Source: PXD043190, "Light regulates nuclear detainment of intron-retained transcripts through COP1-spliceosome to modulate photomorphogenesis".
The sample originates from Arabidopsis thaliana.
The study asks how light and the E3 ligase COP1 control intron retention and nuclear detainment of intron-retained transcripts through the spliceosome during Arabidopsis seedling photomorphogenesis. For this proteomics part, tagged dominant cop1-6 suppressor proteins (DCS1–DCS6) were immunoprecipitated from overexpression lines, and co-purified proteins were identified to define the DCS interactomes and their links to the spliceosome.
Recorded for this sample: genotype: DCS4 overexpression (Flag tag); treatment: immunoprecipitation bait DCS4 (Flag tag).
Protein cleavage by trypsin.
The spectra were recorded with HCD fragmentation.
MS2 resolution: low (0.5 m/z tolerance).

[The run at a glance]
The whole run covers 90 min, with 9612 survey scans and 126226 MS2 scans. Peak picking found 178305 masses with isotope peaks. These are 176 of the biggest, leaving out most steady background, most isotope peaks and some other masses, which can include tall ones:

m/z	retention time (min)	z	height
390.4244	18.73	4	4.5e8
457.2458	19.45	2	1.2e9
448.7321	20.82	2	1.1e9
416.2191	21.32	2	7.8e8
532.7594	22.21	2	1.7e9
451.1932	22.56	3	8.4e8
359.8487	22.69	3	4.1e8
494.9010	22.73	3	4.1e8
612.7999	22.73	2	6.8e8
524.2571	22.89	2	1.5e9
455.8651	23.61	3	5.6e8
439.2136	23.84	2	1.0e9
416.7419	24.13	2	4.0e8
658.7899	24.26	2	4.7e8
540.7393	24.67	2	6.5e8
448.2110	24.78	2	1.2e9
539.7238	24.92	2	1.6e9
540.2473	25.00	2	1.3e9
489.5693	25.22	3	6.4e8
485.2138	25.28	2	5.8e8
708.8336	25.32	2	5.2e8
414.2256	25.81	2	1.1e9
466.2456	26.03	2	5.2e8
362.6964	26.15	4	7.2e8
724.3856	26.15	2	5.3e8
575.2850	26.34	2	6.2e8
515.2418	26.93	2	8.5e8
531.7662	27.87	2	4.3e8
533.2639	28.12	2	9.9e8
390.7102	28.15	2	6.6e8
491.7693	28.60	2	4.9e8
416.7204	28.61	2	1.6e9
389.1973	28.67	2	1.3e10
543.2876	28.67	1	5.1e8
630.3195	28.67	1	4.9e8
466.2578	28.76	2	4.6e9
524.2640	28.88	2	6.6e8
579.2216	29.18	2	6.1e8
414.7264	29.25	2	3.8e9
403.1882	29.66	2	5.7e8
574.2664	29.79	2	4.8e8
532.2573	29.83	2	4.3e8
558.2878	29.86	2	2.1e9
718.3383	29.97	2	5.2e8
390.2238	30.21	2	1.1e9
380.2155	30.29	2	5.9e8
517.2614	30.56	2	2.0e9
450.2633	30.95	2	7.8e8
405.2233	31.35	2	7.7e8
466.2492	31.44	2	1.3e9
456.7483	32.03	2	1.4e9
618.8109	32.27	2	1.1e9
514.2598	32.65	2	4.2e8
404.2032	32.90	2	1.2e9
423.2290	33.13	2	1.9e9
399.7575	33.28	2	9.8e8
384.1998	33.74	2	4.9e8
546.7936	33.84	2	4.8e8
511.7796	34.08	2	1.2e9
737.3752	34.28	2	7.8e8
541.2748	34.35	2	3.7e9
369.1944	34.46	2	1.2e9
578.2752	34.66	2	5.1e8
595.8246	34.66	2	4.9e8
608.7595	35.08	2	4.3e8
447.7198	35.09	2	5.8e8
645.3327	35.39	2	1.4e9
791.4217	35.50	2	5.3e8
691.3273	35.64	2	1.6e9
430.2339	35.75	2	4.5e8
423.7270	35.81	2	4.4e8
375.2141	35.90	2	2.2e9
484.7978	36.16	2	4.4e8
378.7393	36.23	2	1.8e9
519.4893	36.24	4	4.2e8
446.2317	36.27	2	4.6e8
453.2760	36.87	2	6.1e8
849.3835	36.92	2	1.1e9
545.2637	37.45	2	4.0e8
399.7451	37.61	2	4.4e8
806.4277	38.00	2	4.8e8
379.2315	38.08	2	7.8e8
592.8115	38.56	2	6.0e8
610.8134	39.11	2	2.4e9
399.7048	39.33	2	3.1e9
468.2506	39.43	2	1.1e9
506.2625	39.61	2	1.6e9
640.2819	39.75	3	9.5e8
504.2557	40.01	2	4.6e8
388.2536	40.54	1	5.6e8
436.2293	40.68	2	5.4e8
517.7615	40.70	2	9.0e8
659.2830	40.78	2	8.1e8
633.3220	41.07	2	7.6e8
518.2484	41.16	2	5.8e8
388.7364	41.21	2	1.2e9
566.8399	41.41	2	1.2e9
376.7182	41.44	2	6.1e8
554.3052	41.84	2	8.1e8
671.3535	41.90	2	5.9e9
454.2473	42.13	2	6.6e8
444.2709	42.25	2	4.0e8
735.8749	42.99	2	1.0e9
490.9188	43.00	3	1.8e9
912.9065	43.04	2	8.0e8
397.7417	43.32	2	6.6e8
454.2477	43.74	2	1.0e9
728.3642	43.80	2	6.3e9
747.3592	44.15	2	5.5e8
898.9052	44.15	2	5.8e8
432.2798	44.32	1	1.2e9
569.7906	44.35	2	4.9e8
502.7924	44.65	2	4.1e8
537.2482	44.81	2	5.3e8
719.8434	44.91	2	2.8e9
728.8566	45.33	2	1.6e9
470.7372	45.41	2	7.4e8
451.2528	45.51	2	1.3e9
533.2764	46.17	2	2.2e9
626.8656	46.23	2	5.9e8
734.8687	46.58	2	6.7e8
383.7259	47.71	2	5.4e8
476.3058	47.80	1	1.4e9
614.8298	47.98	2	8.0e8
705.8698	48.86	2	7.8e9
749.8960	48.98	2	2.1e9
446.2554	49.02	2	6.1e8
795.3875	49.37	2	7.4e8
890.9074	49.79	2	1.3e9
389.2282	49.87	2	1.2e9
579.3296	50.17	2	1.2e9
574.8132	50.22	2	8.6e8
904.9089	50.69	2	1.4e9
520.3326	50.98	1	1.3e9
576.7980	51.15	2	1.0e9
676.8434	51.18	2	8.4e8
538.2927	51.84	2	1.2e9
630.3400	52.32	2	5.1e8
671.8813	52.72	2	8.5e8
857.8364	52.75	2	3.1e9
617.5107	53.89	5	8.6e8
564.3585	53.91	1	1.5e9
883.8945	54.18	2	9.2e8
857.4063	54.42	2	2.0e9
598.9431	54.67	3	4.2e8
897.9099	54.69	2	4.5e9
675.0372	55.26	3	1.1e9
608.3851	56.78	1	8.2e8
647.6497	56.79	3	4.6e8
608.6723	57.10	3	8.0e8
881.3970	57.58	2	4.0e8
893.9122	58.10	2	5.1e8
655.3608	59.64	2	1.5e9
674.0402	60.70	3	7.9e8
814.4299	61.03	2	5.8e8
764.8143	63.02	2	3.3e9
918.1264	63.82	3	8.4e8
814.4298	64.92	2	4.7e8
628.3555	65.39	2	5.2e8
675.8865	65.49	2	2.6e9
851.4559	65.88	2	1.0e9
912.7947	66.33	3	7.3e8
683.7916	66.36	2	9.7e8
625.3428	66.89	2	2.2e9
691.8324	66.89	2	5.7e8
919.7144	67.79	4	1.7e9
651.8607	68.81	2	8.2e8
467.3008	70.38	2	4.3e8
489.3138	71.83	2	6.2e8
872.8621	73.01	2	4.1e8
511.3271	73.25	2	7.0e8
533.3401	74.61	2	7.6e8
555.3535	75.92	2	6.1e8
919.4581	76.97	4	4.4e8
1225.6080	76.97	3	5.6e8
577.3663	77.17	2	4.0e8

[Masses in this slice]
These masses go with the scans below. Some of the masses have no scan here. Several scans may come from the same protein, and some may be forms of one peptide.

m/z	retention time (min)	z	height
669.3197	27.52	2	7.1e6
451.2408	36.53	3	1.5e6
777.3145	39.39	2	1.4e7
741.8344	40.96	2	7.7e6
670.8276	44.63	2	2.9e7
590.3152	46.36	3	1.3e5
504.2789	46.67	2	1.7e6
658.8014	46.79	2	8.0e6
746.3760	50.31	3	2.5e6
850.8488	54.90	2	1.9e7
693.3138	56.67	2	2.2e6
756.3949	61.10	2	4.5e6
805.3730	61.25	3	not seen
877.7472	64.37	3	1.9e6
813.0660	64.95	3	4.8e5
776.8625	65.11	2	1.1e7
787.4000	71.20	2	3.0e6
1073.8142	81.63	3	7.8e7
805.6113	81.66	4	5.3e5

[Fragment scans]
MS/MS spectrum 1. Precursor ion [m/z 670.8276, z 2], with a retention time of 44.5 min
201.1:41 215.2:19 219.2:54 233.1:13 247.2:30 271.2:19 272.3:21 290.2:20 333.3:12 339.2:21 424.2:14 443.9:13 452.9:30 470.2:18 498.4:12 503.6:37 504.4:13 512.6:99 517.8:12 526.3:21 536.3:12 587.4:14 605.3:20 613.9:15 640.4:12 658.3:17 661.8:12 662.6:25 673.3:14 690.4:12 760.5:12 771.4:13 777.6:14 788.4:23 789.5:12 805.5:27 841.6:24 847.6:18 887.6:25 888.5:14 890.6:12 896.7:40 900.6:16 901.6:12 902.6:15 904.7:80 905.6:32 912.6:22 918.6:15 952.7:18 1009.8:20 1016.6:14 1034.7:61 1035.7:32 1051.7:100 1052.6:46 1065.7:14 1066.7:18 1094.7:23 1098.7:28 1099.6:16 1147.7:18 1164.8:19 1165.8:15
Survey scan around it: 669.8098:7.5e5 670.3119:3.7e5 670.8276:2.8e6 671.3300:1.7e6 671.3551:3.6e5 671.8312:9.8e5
Labelled peaks:
290.2 → y3 +ISA
1094.7 → y10
247.2 → b2 +VF
605.3 → b5 +DKD
847.6 → b7 +QN
904.7 → b8 +G
1051.7 → b9 +F
1164.8 → b10 +I
272.3 → y3-H2O
587.4 → b5-H2O
887.6 → b8-NH3
1034.7 → b9-NH3
1147.7 → b10-NH3
219.2 → a2
888.5 → b8-NH3 isotope
905.6 → b8 isotope
1035.7 → b9-NH3 isotope
1052.6 → b9 isotope
1165.8 → b10 isotope
Assignment: VFDKDQNGFISA, good, 95%

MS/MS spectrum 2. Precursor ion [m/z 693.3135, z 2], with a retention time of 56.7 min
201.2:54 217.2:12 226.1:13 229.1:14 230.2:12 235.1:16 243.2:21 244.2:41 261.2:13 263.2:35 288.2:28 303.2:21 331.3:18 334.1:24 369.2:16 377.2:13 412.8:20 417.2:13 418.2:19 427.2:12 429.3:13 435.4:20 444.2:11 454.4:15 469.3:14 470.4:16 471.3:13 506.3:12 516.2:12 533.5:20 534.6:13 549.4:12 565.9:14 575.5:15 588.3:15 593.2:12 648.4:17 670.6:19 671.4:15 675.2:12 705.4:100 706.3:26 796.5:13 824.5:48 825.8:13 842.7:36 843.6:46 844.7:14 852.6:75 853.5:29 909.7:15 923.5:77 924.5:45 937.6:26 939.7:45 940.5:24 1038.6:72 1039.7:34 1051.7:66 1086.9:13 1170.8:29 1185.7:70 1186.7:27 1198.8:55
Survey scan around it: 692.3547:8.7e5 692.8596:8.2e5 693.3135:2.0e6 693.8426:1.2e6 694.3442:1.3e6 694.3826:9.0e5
Labelled peaks:
244.2 → y2 +PK
331.3 → y3 +S
533.5 → y5 +DS
648.4 → y6 +D
705.4 → y7 +G
852.6 → y8 +F
923.5 → y9 +A
1038.6 → y10 +D
1185.7 → y11 +F
201.2 → b2 +SL
435.4 → a4
506.3 → a5
516.2 → y5-NH3 or b5-H2O
706.3 → y7 isotope
924.5 → y9 isotope
1039.7 → y10 isotope
1186.7 → y11 isotope
Assignment: SLFDAFGDDSSPK, firm, 99%

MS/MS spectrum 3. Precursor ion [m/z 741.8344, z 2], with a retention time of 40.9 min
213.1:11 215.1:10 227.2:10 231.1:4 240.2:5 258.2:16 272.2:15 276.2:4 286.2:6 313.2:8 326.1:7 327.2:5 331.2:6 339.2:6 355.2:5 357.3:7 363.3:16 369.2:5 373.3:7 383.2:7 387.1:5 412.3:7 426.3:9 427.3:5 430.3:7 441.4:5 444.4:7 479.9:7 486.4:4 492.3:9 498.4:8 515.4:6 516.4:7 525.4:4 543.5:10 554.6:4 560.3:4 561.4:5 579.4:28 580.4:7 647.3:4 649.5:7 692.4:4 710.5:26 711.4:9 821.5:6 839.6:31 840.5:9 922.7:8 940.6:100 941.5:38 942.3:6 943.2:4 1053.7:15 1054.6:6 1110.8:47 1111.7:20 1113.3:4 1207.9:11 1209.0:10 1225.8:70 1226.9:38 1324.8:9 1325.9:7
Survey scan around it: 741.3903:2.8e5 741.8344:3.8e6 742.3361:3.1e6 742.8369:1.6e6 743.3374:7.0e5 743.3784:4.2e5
Labelled peaks:
276.2 → y2 +EK
363.3 → y3 +S
492.3 → y4 +E
579.4 → y5 +S
710.5 → y6 +M
839.6 → y7 +E
940.6 → y8 +T
1053.7 → y9 +L
1110.8 → y10 +G
1225.8 → y11 +D
1324.8 → y12 +V
258.2 → b3 +SAV
373.3 → b4 +D
430.3 → b5 +G
543.5 → b6 +L
1207.9 → b12
561.4 → y5-H2O
692.4 → y6-H2O
821.5 → y7-H2O
922.7 → y8-H2O
240.2 → b3-H2O
412.3 → b5-H2O
525.4 → b6-H2O
515.4 → a6
580.4 → y5 isotope
711.4 → y6 isotope
840.5 → y7 isotope
941.5 → y8 isotope
1054.6 → y9 isotope
1111.7 → y10 isotope
1226.9 → y11 isotope
1325.9 → y12 isotope
Assignment: SAVDGLTEMSESEK, firm, 99%

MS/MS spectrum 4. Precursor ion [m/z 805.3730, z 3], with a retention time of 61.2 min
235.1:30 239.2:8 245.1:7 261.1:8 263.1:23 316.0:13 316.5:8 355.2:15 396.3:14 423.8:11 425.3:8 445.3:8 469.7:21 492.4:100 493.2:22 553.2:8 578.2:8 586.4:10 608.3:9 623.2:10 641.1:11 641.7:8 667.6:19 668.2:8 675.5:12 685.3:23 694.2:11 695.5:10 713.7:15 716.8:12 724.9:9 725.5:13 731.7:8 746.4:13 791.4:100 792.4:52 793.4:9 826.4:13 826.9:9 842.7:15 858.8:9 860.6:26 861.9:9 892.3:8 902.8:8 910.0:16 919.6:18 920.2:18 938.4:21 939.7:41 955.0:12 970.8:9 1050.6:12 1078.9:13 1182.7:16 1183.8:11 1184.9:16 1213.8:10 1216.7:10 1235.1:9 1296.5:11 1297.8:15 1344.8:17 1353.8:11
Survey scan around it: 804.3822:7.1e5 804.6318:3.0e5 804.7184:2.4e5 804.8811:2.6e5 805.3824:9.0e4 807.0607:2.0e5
Labelled peaks:
492.4 → y4
694.2 → y6 +SD
791.4 → y7 +P
396.3 → y7^2+
938.4 → y8 +F
1182.7 → y10 +PF
1296.5 → y11 +N
263.1 → b2 +YV
578.2 → b5 +DEA
245.1 → b2-H2O
746.4 → b6-H2O
235.1 → a2
469.7 → y8^2+ or y12-H2O^3+
493.2 → y4 isotope
792.4 → y7 isotope
1183.8 → y10 isotope
Assignment: YVDEAWPEKNPFFPSDPYGR, good, 90%

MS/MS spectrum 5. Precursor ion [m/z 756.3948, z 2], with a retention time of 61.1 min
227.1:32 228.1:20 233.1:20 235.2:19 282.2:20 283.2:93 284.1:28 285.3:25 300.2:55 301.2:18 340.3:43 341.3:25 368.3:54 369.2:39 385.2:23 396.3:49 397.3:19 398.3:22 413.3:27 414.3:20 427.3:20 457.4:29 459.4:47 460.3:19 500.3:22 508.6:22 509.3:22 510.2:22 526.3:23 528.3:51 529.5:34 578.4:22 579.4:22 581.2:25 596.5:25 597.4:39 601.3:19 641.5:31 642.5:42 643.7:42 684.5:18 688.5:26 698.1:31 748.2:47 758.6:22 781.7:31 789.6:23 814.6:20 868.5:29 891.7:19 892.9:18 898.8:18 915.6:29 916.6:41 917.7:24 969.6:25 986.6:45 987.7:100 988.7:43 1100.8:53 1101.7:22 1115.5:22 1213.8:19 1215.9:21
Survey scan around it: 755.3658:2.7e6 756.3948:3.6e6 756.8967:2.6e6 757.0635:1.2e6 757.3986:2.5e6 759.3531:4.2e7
Labelled peaks:
233.1 → y2 +LT
459.4 → y4 +PE
596.5 → y5 +H
814.6 → y7 +AF
915.6 → y8 +T
986.6 → y9 +A
300.2 → b3 +QGN
413.3 → b4 +L
526.3 → b5 +L
597.4 → b6 +A
916.6 → b9 +TAF
578.4 → y5-H2O
282.2 → b3-H2O
283.2 → b3-NH3
396.3 → b4-NH3
509.3 → b5-NH3
579.4 → b6-H2O
385.2 → a4
397.3 → b4-NH3 isotope
460.3 → y4 isotope
917.7 → b9 isotope
Assignment: QGNLLATAFHPELT, firm, 99%

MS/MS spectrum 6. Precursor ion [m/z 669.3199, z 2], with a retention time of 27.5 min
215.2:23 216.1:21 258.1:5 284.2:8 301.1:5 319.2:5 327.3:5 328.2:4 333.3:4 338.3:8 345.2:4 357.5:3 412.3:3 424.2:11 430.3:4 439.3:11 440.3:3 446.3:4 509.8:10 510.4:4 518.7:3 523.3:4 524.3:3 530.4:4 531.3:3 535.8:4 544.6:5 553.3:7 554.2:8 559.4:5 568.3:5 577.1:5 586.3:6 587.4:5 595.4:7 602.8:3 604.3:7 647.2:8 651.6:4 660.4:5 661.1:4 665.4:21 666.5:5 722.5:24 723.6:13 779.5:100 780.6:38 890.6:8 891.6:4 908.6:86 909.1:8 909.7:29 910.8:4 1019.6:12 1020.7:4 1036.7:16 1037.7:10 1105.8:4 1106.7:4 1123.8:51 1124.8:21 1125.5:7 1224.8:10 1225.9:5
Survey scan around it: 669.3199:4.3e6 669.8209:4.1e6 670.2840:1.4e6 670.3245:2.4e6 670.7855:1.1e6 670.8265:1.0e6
Labelled peaks:
338.3 → y2 +YR
439.3 → y3 +T
568.3 → y4 +E
665.4 → y5 +P
722.5 → y6 +G
779.5 → y7 +G
908.6 → y8 +E
1036.7 → y9 +Q
1123.8 → y10 +S
1224.8 → y11 +T
215.2 → b2 +LT
430.3 → b4 +SQ
559.4 → b5 +E
890.6 → y8-H2O
1019.6 → y9-NH3
509.8 → y9-H2O^2+
284.2 → b3-H2O
412.3 → b4-H2O
660.4 → prec-H2O^2+
440.3 → y3 isotope
666.5 → y5 isotope
723.6 → y6 isotope
780.6 → y7 isotope
1020.7 → y9-NH3 isotope
1037.7 → y9 isotope
1124.8 → y10 isotope
1225.9 → y11 isotope
Assignment: LTSQEGGPETYR, firm, 99%

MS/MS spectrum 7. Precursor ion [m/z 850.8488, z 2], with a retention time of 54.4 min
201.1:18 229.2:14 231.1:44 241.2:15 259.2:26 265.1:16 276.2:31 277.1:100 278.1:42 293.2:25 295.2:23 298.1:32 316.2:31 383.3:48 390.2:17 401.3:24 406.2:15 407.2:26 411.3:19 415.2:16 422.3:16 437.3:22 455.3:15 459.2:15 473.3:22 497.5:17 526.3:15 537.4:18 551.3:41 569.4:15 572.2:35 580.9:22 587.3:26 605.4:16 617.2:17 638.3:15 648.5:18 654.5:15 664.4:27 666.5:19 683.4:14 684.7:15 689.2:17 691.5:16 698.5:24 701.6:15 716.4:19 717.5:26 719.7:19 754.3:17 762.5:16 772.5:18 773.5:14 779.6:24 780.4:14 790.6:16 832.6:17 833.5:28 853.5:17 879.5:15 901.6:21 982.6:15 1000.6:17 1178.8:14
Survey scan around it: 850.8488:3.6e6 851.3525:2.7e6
Labelled peaks:
295.2 → y2 +EF
201.1 → b2 +EA
316.2 → b3 +D
415.2 → b4 +V
1000.6 → b10
406.2 → y3-H2O
683.4 → y5-H2O
298.1 → b3-H2O
587.3 → y4 or b6
Assignment: EADVDGDGQINYEEF, fair, 70%; or another sequence or form, speculative, 30%

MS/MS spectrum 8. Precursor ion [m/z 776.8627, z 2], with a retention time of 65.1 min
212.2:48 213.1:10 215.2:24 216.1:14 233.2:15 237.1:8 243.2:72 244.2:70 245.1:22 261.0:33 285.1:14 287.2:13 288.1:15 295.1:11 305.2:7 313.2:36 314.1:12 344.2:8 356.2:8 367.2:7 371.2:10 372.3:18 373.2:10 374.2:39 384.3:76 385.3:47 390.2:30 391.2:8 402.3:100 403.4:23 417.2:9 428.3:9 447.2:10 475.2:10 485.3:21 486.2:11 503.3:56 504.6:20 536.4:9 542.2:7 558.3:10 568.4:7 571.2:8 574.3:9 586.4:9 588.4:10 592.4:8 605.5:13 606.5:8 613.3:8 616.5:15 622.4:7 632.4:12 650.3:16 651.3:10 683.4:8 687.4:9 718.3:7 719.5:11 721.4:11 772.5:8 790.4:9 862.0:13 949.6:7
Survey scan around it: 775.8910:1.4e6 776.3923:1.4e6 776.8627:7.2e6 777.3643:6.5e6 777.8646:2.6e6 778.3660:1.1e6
Labelled peaks:
305.2 → y3 +NTA
402.3 → y4 +P
719.5 → y7 +DTT
790.4 → y8 +A
243.2 → b2 +IE
374.2 → b3 +M
949.6 → b8
287.2 → y3-H2O
356.2 → b3-H2O
215.2 → a2
475.2 → a4
588.4 → a5
485.3 → b4-H2O or y5-H2O
503.3 → y5 or b4
403.4 → y4 isotope
Assignment: IEMELFADTTPNTA, firm, 98%

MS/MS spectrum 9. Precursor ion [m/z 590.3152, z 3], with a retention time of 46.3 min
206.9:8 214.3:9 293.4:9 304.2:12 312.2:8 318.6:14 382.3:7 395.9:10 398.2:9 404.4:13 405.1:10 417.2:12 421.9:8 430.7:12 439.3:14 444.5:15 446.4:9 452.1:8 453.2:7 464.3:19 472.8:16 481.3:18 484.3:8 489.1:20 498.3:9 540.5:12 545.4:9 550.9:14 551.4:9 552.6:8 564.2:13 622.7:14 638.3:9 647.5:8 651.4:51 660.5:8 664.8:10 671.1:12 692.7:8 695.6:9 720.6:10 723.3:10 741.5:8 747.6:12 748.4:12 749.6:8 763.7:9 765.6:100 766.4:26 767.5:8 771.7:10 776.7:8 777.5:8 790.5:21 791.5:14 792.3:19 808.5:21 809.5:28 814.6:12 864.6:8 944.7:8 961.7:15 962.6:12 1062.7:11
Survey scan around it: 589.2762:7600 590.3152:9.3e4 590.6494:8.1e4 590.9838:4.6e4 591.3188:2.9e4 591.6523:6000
Labelled peaks:
304.2 → y2 +ER
417.2 → y3 +I
564.2 → y4 +F
651.4 → y5 +S
765.6 → y6 +N
864.6 → y7 +V
961.7 → y8 +P
481.3 → y8^2+
464.3 → b4
551.4 → b5 +S
808.5 → b8 +IGS
405.1 → b8^2+
748.4 → y6-NH3
944.7 → y8-NH3
647.5 → b6-NH3
395.9 → b8-H2O^2+
444.5 → b9-H2O^2+
766.4 → y6 isotope
Assignment: VIHNSIGSPVNSFIER, firm, 99%

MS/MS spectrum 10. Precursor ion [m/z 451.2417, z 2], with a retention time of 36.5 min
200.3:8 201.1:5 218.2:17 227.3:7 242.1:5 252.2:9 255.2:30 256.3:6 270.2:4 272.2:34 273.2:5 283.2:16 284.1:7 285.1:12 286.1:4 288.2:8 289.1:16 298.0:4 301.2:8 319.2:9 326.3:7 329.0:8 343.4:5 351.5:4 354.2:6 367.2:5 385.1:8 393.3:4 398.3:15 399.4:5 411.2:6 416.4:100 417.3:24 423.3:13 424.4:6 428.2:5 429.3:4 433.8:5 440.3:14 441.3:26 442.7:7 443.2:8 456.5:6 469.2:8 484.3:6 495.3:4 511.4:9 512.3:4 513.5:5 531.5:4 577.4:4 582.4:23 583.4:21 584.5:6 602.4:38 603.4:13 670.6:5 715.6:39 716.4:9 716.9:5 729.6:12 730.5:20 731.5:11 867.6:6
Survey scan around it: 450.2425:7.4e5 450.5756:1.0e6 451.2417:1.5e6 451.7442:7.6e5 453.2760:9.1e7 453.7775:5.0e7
Labelled peaks:
218.2 → y2 +AK
319.2 → y3 +T
416.4 → y4 +P
531.5 → y5 +D
602.4 → y6 +A
715.6 → y7 +L
583.4 → b5
398.3 → y4-H2O
272.2 → a2
343.4 → a3
417.3 → y4 isotope
603.4 → y6 isotope
716.4 → y7 isotope
Assignment: WLADPTAK, good, 95%

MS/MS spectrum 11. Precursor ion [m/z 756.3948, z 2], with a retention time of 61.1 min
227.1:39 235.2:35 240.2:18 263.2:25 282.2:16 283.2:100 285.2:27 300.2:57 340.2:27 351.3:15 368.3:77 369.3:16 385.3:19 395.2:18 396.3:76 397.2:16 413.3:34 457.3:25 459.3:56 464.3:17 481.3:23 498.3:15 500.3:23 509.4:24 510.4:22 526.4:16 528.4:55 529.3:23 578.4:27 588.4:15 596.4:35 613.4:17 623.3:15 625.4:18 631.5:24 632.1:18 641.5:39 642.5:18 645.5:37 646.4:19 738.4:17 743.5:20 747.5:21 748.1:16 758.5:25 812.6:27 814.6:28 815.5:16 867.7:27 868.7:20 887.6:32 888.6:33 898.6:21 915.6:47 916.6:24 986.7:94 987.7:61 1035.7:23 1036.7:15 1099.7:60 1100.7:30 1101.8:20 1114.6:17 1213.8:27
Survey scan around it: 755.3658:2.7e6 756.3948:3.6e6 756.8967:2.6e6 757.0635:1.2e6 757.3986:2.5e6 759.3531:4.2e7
The same precursor as scan 5 and at about the same time. Shared peaks include that scan's b3, b4, b5, y4, y5, y7, y8 and y9.
Labelled peaks:
459.3 → y4
596.4 → y5 +H
743.5 → y6 +F
814.6 → y7 +A
915.6 → y8 +T
986.7 → y9 +A
1099.7 → y10 +L
300.2 → b3 +QGN
413.3 → b4 +L
526.4 → b5 +L
578.4 → y5-H2O
282.2 → b3-H2O
283.2 → b3-NH3
395.2 → b4-H2O
396.3 → b4-NH3
509.4 → b5-NH3
898.6 → b9-H2O
1035.7 → b10-H2O
385.3 → a4
747.5 → prec-H2O^2+
397.2 → b4-NH3 isotope
815.5 → y7 isotope
987.7 → y9 isotope
1036.7 → b10-H2O isotope
1100.7 → y10 isotope
Assignment: QGNLLATAFHPELT, firm, 99%

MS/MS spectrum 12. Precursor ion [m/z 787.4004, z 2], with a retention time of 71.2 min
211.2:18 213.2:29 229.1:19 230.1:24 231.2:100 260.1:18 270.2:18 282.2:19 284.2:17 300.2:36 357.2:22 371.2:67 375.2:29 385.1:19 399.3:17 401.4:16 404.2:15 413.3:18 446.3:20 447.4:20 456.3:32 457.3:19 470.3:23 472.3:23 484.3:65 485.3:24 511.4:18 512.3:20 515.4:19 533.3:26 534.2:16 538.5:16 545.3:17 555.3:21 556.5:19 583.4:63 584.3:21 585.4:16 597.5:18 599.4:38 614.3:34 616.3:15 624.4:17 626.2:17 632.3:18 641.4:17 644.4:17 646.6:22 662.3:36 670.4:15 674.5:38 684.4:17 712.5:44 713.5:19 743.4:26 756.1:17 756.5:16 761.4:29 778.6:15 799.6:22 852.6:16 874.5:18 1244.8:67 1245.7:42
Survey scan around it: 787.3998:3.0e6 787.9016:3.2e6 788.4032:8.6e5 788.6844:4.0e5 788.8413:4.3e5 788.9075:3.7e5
Labelled peaks:
231.2 → y2 +LV
371.2 → b4
484.3 → b5 +L
583.4 → b6 +V
712.5 → b7 +E
799.6 → b8 +S
1244.8 → b13
213.2 → y2-H2O
852.6 → b9-H2O
456.3 → a5
555.3 → a6
684.4 → a7
778.6 → prec-H2O^2+
485.3 → b5 isotope
584.3 → b6 isotope
713.5 → b7 isotope
1245.7 → b13 isotope
Assignment: ALADLVESADSGDVLV, good, 90%

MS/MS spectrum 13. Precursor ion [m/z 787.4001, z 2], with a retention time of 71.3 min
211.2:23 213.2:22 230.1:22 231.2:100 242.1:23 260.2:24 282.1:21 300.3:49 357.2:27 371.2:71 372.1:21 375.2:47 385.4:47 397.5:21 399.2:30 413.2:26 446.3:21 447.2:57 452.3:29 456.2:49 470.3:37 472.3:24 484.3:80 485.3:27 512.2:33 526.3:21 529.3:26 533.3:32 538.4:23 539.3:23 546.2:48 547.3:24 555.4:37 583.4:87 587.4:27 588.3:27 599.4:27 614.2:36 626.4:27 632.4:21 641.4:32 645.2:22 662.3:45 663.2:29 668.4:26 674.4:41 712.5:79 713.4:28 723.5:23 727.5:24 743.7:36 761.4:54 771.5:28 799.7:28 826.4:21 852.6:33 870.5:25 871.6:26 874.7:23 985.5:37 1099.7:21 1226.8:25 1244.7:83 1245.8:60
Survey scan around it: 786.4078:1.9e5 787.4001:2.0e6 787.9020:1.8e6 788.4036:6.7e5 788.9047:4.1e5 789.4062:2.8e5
Same precursor as scan 12 and at about the same time. Recurring here: that scan's b4, b5, b6, b7, b13 and y2.
Labelled peaks:
231.2 → y2 +LV
371.2 → b4
484.3 → b5 +L
583.4 → b6 +V
712.5 → b7 +E
870.5 → b9 +SA
985.5 → b10 +D
1244.7 → b13 +SGD
213.2 → y2-H2O
555.4 → a6
771.5 → a8
372.1 → b4 isotope
485.3 → b5 isotope
713.4 → b7 isotope
1245.8 → b13 isotope
Assignment: ALADLVESADSGDVLV, firm, 99%

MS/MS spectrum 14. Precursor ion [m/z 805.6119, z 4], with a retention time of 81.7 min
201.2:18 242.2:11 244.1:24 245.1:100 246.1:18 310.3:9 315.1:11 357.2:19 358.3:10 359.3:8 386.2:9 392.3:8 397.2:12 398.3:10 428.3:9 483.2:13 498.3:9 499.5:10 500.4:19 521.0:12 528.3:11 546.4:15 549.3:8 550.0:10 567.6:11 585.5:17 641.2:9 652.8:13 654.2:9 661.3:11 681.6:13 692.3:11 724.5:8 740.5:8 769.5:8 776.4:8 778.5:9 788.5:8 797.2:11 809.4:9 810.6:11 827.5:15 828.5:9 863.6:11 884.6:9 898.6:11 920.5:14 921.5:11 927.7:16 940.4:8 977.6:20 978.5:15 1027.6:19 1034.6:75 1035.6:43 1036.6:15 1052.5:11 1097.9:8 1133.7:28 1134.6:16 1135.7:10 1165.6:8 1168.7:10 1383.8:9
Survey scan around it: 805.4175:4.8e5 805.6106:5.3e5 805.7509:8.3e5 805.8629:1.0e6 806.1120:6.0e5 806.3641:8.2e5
Labelled peaks:
245.1 → y2 +PE
392.3 → y3 +F
778.5 → y7
201.2 → b2 +SL
386.2 → b4 +GQ
500.4 → b5 +N
827.5 → b8 +PTE
898.6 → b9 +A
1027.6 → b10 +E
1383.8 → b13 +LQD
483.2 → b5-NH3
809.4 → b8-H2O
828.5 → b8 isotope
Assignment: SLGQNPTEAELQDMINEVDADGNGTIDFPE, good, 90%

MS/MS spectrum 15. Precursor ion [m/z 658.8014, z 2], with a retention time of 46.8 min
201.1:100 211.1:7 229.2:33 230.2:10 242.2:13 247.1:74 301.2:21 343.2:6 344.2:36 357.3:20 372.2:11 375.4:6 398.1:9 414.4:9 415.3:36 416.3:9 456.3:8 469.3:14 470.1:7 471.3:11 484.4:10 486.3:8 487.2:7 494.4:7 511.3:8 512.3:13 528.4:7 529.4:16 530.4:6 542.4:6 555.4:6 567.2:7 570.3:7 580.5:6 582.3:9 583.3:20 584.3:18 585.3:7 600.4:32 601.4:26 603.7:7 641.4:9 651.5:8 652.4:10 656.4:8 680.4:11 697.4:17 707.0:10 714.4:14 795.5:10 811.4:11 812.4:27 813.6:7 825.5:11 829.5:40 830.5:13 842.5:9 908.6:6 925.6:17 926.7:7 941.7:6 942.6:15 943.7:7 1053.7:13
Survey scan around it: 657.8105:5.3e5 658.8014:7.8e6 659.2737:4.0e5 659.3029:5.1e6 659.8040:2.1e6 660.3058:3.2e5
Labelled peaks:
247.1 → y2 +VE
375.4 → y3 +Q
229.2 → b2 +DI
344.2 → b3 +D
415.3 → b4 +A
529.4 → b5 +N
600.4 → b6 +A
714.4 → b7 +N
829.5 → b8 +D
942.6 → b9 +L
357.3 → y3-H2O
471.3 → y4-NH3
211.1 → b2-H2O
511.3 → b5-H2O
512.3 → b5-NH3
583.3 → b6-NH3
697.4 → b7-NH3
811.4 → b8-H2O
812.4 → b8-NH3
1053.7 → b10-NH3
201.1 → a2
416.3 → b4 isotope
530.4 → b5 isotope
813.6 → b8-NH3 isotope
830.5 → b8 isotope
943.7 → b9 isotope
Assignment: DIDANANDLQVE, firm, 99%

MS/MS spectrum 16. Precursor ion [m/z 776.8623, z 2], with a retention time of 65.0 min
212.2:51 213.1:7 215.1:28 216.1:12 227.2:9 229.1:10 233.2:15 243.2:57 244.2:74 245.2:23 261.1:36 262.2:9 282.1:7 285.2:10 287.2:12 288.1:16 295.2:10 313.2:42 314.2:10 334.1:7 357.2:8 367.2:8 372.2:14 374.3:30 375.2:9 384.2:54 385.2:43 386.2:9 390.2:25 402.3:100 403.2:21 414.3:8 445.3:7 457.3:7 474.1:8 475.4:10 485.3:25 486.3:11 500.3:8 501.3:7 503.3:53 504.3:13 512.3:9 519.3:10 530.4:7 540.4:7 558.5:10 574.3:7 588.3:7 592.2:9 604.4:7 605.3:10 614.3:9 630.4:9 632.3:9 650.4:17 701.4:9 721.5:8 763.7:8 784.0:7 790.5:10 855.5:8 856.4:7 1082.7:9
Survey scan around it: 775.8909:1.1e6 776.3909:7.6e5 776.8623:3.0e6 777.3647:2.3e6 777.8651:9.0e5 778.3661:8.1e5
Labelled peaks: nothing assigned
Assignment: no reliable match

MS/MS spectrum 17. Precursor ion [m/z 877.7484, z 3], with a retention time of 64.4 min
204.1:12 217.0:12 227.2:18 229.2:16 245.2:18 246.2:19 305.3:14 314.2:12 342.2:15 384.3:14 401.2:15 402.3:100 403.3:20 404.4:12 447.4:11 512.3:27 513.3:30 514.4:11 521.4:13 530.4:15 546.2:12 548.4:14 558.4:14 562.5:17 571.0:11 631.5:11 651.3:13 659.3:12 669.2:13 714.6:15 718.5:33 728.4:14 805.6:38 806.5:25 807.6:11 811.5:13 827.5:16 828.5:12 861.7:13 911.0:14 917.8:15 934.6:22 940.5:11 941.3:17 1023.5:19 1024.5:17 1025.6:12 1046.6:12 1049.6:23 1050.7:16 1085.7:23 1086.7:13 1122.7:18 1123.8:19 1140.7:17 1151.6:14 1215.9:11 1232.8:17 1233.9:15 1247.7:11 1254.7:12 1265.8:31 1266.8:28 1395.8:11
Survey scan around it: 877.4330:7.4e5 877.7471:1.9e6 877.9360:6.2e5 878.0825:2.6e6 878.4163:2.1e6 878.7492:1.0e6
Labelled peaks:
204.1 → y2 +GK
305.3 → y3 +T
402.3 → y4 +P
530.4 → y5 +Q
631.5 → y6 +T
718.5 → y7 +S
805.6 → y8 +S
934.6 → y9 +E
1049.6 → y10 +D
1265.8 → y12 +DT
827.5 → b7
940.5 → b8 +I
1140.7 → b10 +TV
384.3 → y4-H2O
1247.7 → y12-H2O
1023.5 → b9-H2O
1122.7 → b10-H2O
403.3 → y4 isotope
806.5 → y8 isotope
1050.7 → y10 isotope
1266.8 → y12 isotope
Assignment: YGFSEENITVLIDTDESSTQPTGK, firm, 99%

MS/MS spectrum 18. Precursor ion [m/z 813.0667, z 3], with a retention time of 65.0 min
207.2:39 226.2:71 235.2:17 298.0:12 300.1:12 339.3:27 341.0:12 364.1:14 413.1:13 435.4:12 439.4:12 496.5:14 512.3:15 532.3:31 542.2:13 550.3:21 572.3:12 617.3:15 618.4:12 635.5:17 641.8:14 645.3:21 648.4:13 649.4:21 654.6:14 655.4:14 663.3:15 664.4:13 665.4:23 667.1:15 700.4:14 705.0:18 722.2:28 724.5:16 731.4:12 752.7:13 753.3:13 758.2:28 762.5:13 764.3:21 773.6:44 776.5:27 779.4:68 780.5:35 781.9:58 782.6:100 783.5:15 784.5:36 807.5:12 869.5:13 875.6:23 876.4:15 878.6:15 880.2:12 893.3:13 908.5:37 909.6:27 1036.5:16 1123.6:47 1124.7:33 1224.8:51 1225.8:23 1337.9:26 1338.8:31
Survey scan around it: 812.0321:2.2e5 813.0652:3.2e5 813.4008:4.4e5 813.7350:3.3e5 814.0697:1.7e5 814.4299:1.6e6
Compared with scan 6, this peptide measures about 1099.55 Da heavier. Shared peaks include scan 6's y3, y5, y7, y8, y9, y10 and y11.
Labelled peaks:
439.4 → y3 +TYR
665.4 → y5 +PE
779.4 → y7 +GG
908.5 → y8 +E
1036.5 → y9 +Q
1123.6 → y10 +S
1224.8 → y11 +T
781.9 → y14^2+ +PQL
235.2 → b2 +SF
435.4 → b4 +EA
550.3 → b5 +D
663.3 → b6 +I
776.5 → b7 +L
875.6 → b8 +V
648.4 → y5-NH3
762.5 → y7-NH3
724.5 → y13-H2O^2+
532.3 → b5-H2O
645.3 → b6-H2O
207.2 → a2
780.5 → y7 isotope
876.4 → b8 isotope
909.6 → y8 isotope
1124.7 → y10 isotope
1225.8 → y11 isotope
Assignment: SFEADILVPQLTSQEGGPETYR, firm, 99%

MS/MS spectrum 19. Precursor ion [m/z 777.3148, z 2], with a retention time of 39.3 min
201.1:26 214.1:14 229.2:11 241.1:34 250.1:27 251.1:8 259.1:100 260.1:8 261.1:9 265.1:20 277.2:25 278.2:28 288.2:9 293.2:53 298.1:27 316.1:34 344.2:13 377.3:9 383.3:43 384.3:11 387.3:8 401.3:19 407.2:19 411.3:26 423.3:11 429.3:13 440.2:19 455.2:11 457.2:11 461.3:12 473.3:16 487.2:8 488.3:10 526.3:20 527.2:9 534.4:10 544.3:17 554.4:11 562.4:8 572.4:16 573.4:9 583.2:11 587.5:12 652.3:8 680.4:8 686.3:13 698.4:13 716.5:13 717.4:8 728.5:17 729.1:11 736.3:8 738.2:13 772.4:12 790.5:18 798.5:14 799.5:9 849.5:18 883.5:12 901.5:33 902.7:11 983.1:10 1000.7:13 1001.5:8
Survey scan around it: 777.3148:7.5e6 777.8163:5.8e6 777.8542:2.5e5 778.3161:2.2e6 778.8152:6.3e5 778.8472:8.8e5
Labelled peaks:
277.2 → y2 +EE
440.2 → y3 +Y
554.4 → y4 +N
201.1 → b2 +EA
316.1 → b3 +D
259.1 → y2-H2O
298.1 → b3-H2O
288.2 → a3
Assignment: EADVDGDGQINYEE, fair, 80%; or another sequence or form, speculative, 20%

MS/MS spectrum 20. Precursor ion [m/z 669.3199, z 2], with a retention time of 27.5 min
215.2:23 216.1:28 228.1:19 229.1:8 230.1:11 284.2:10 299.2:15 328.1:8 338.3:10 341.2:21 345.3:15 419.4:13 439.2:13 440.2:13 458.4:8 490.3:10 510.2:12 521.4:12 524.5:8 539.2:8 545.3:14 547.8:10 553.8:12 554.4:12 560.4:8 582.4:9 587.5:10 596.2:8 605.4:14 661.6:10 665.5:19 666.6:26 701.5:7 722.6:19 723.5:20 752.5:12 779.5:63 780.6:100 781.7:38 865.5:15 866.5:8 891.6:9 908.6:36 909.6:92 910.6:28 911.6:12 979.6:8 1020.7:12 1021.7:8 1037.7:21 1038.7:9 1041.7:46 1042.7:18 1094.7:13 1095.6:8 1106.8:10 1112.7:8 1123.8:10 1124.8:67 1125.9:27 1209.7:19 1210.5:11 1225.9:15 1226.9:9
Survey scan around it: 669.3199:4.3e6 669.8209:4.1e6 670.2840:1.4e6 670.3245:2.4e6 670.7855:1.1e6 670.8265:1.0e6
The same precursor as scan 6 and at about the same time. Recurring here: scan 6's b2, y2, y3, y5, y6, y7, y8 and y10.
Labelled peaks:
338.3 → y2 +YR
439.2 → y3 +T
665.5 → y5 +PE
722.6 → y6 +G
779.5 → y7 +G
908.6 → y8 +E
1123.8 → y10 +SQ
215.2 → b2 +LT
891.6 → y8-NH3
752.5 → b8-H2O
Assignment: LTSQEGGPETYR, firm, 99%

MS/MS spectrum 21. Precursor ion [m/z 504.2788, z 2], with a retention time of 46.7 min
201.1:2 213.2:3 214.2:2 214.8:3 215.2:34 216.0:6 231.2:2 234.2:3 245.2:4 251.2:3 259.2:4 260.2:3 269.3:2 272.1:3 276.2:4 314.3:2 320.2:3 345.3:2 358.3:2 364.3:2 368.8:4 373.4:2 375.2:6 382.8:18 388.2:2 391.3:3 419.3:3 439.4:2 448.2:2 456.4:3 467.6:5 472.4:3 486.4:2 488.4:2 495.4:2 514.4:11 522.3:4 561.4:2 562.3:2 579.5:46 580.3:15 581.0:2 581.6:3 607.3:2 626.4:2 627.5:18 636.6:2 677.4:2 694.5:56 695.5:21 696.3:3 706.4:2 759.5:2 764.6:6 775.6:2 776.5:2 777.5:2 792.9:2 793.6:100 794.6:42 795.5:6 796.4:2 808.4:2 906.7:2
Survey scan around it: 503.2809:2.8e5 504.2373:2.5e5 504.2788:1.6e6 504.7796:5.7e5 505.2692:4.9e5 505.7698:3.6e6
Labelled peaks:
276.2 → y2 +TR
375.2 → y3 +V
522.3 → y4 +F
579.5 → y5 +G
694.5 → y6 +D
793.6 → y7 +V
906.7 → y8 +L
215.2 → b2 +TL
314.3 → b3 +V
486.4 → b5 +DG
259.2 → y2-NH3
775.6 → y7-H2O
580.3 → y5 isotope
695.5 → y6 isotope
794.6 → y7 isotope
Assignment: TLVDGFVTR, firm, 99%

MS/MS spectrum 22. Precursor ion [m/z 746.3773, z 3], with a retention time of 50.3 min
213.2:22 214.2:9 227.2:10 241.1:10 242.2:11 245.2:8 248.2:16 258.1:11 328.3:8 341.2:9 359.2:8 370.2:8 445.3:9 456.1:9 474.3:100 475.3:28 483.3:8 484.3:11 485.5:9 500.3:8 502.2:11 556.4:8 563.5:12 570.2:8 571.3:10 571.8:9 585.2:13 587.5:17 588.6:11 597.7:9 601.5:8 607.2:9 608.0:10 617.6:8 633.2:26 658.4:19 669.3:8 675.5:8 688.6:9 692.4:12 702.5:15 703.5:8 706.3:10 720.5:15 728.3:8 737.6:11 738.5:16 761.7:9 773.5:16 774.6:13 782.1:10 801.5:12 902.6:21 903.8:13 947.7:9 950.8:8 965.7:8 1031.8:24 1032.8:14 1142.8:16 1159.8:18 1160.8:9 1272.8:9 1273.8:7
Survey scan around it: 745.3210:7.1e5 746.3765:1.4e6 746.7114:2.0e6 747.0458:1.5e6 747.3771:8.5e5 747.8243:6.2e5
Labelled peaks:
248.2 → y2 +TK
474.3 → y4 +PE
587.5 → y5 +L
658.4 → y6 +A
773.5 → y7 +D
902.6 → y8 +E
1031.8 → y9 +E
1159.8 → y10 +Q
1272.8 → y11 +I
213.2 → b2 +VL
738.5 → b7
965.7 → b9 +VQ
483.3 → b9^2+
445.3 → b4-H2O
720.5 → b7-H2O
475.3 → y4 isotope
903.8 → y8 isotope
1032.8 → y9 isotope
1160.8 → y10 isotope
1273.8 → y11 isotope
Assignment: VLYSSSTVQIQEEDALPETK, firm, 99%

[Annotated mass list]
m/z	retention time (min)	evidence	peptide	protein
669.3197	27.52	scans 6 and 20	LTSQEGGPETYR	PDX2
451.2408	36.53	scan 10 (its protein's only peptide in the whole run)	WLADPTAK	RING-type E3 ubiquitin transferase (F4IEK8) (rests on one peptide)
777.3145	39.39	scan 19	EADVDGDGQINYEE (uncertain)	CAM2 (or a close relative), if the peptide is right
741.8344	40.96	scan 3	SAVDGLTEMSESEK	UGP2
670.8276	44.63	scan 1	VFDKDQNGFISA	CAM2 (or a close relative)
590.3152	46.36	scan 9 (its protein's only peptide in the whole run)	VIHNSIGSPVNSFIER	ML1 (rests on one peptide)
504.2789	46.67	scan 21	TLVDGFVTR	UGP2 (or a close relative)
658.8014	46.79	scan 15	DIDANANDLQVE	CYS1
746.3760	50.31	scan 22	VLYSSSTVQIQEEDALPETK	PDX2
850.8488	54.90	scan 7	EADVDGDGQINYEEF (uncertain)	CAM2 (or a close relative), if the peptide is right
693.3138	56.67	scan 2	SLFDAFGDDSSPK	AMC4
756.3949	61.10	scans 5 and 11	QGNLLATAFHPELT	PDX2
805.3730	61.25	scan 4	YVDEAWPEKNPFFPSDPYGR	GSTU20
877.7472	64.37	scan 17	YGFSEENITVLIDTDESSTQPTGK	AMC4
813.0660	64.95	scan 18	SFEADILVPQLTSQEGGPETYR	PDX2
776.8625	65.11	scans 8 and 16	IEMELFADTTPNTA	CYP18-4
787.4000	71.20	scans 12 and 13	ALADLVESADSGDVLV	AMC4
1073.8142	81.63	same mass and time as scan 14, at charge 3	SLGQNPTEAELQDMINEVDADGNGTIDFPE	CAM2 (or a close relative)
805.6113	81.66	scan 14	SLGQNPTEAELQDMINEVDADGNGTIDFPE	CAM2 (or a close relative)

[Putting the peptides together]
- Scans 1 and 14: 2 peptides of Calmodulin-2 (CAM2, P0DH97). These scans cover residues 39-68 and 92-103 of its 149 residues. Each could also come from a close relative. Scans 7 and 19 may belong here too.
- Scans 2, 12, 13 and 17: 3 peptides of Metacaspase-4 (AMC4, O64517). These scans cover residues 37-60, 65-80 and 253-265 of its 418 residues.
- Scans 3 and 21: 2 peptides of UTP--glucose-1-phosphate uridylyltransferase 2 (UGP2, Q9M9P3). These scans cover residues 13-26 and 374-382 of its 469 residues. 1 of the peptides could also come from a close relative.
- Scans 5, 6, 11, 18, 20 and 22: 4 peptides of Probable pyridoxal 5'-phosphate synthase subunit PDX2 (PDX2, Q8LAD0). These scans cover residues 117-138, 167-186 and 193-206 of its 255 residues.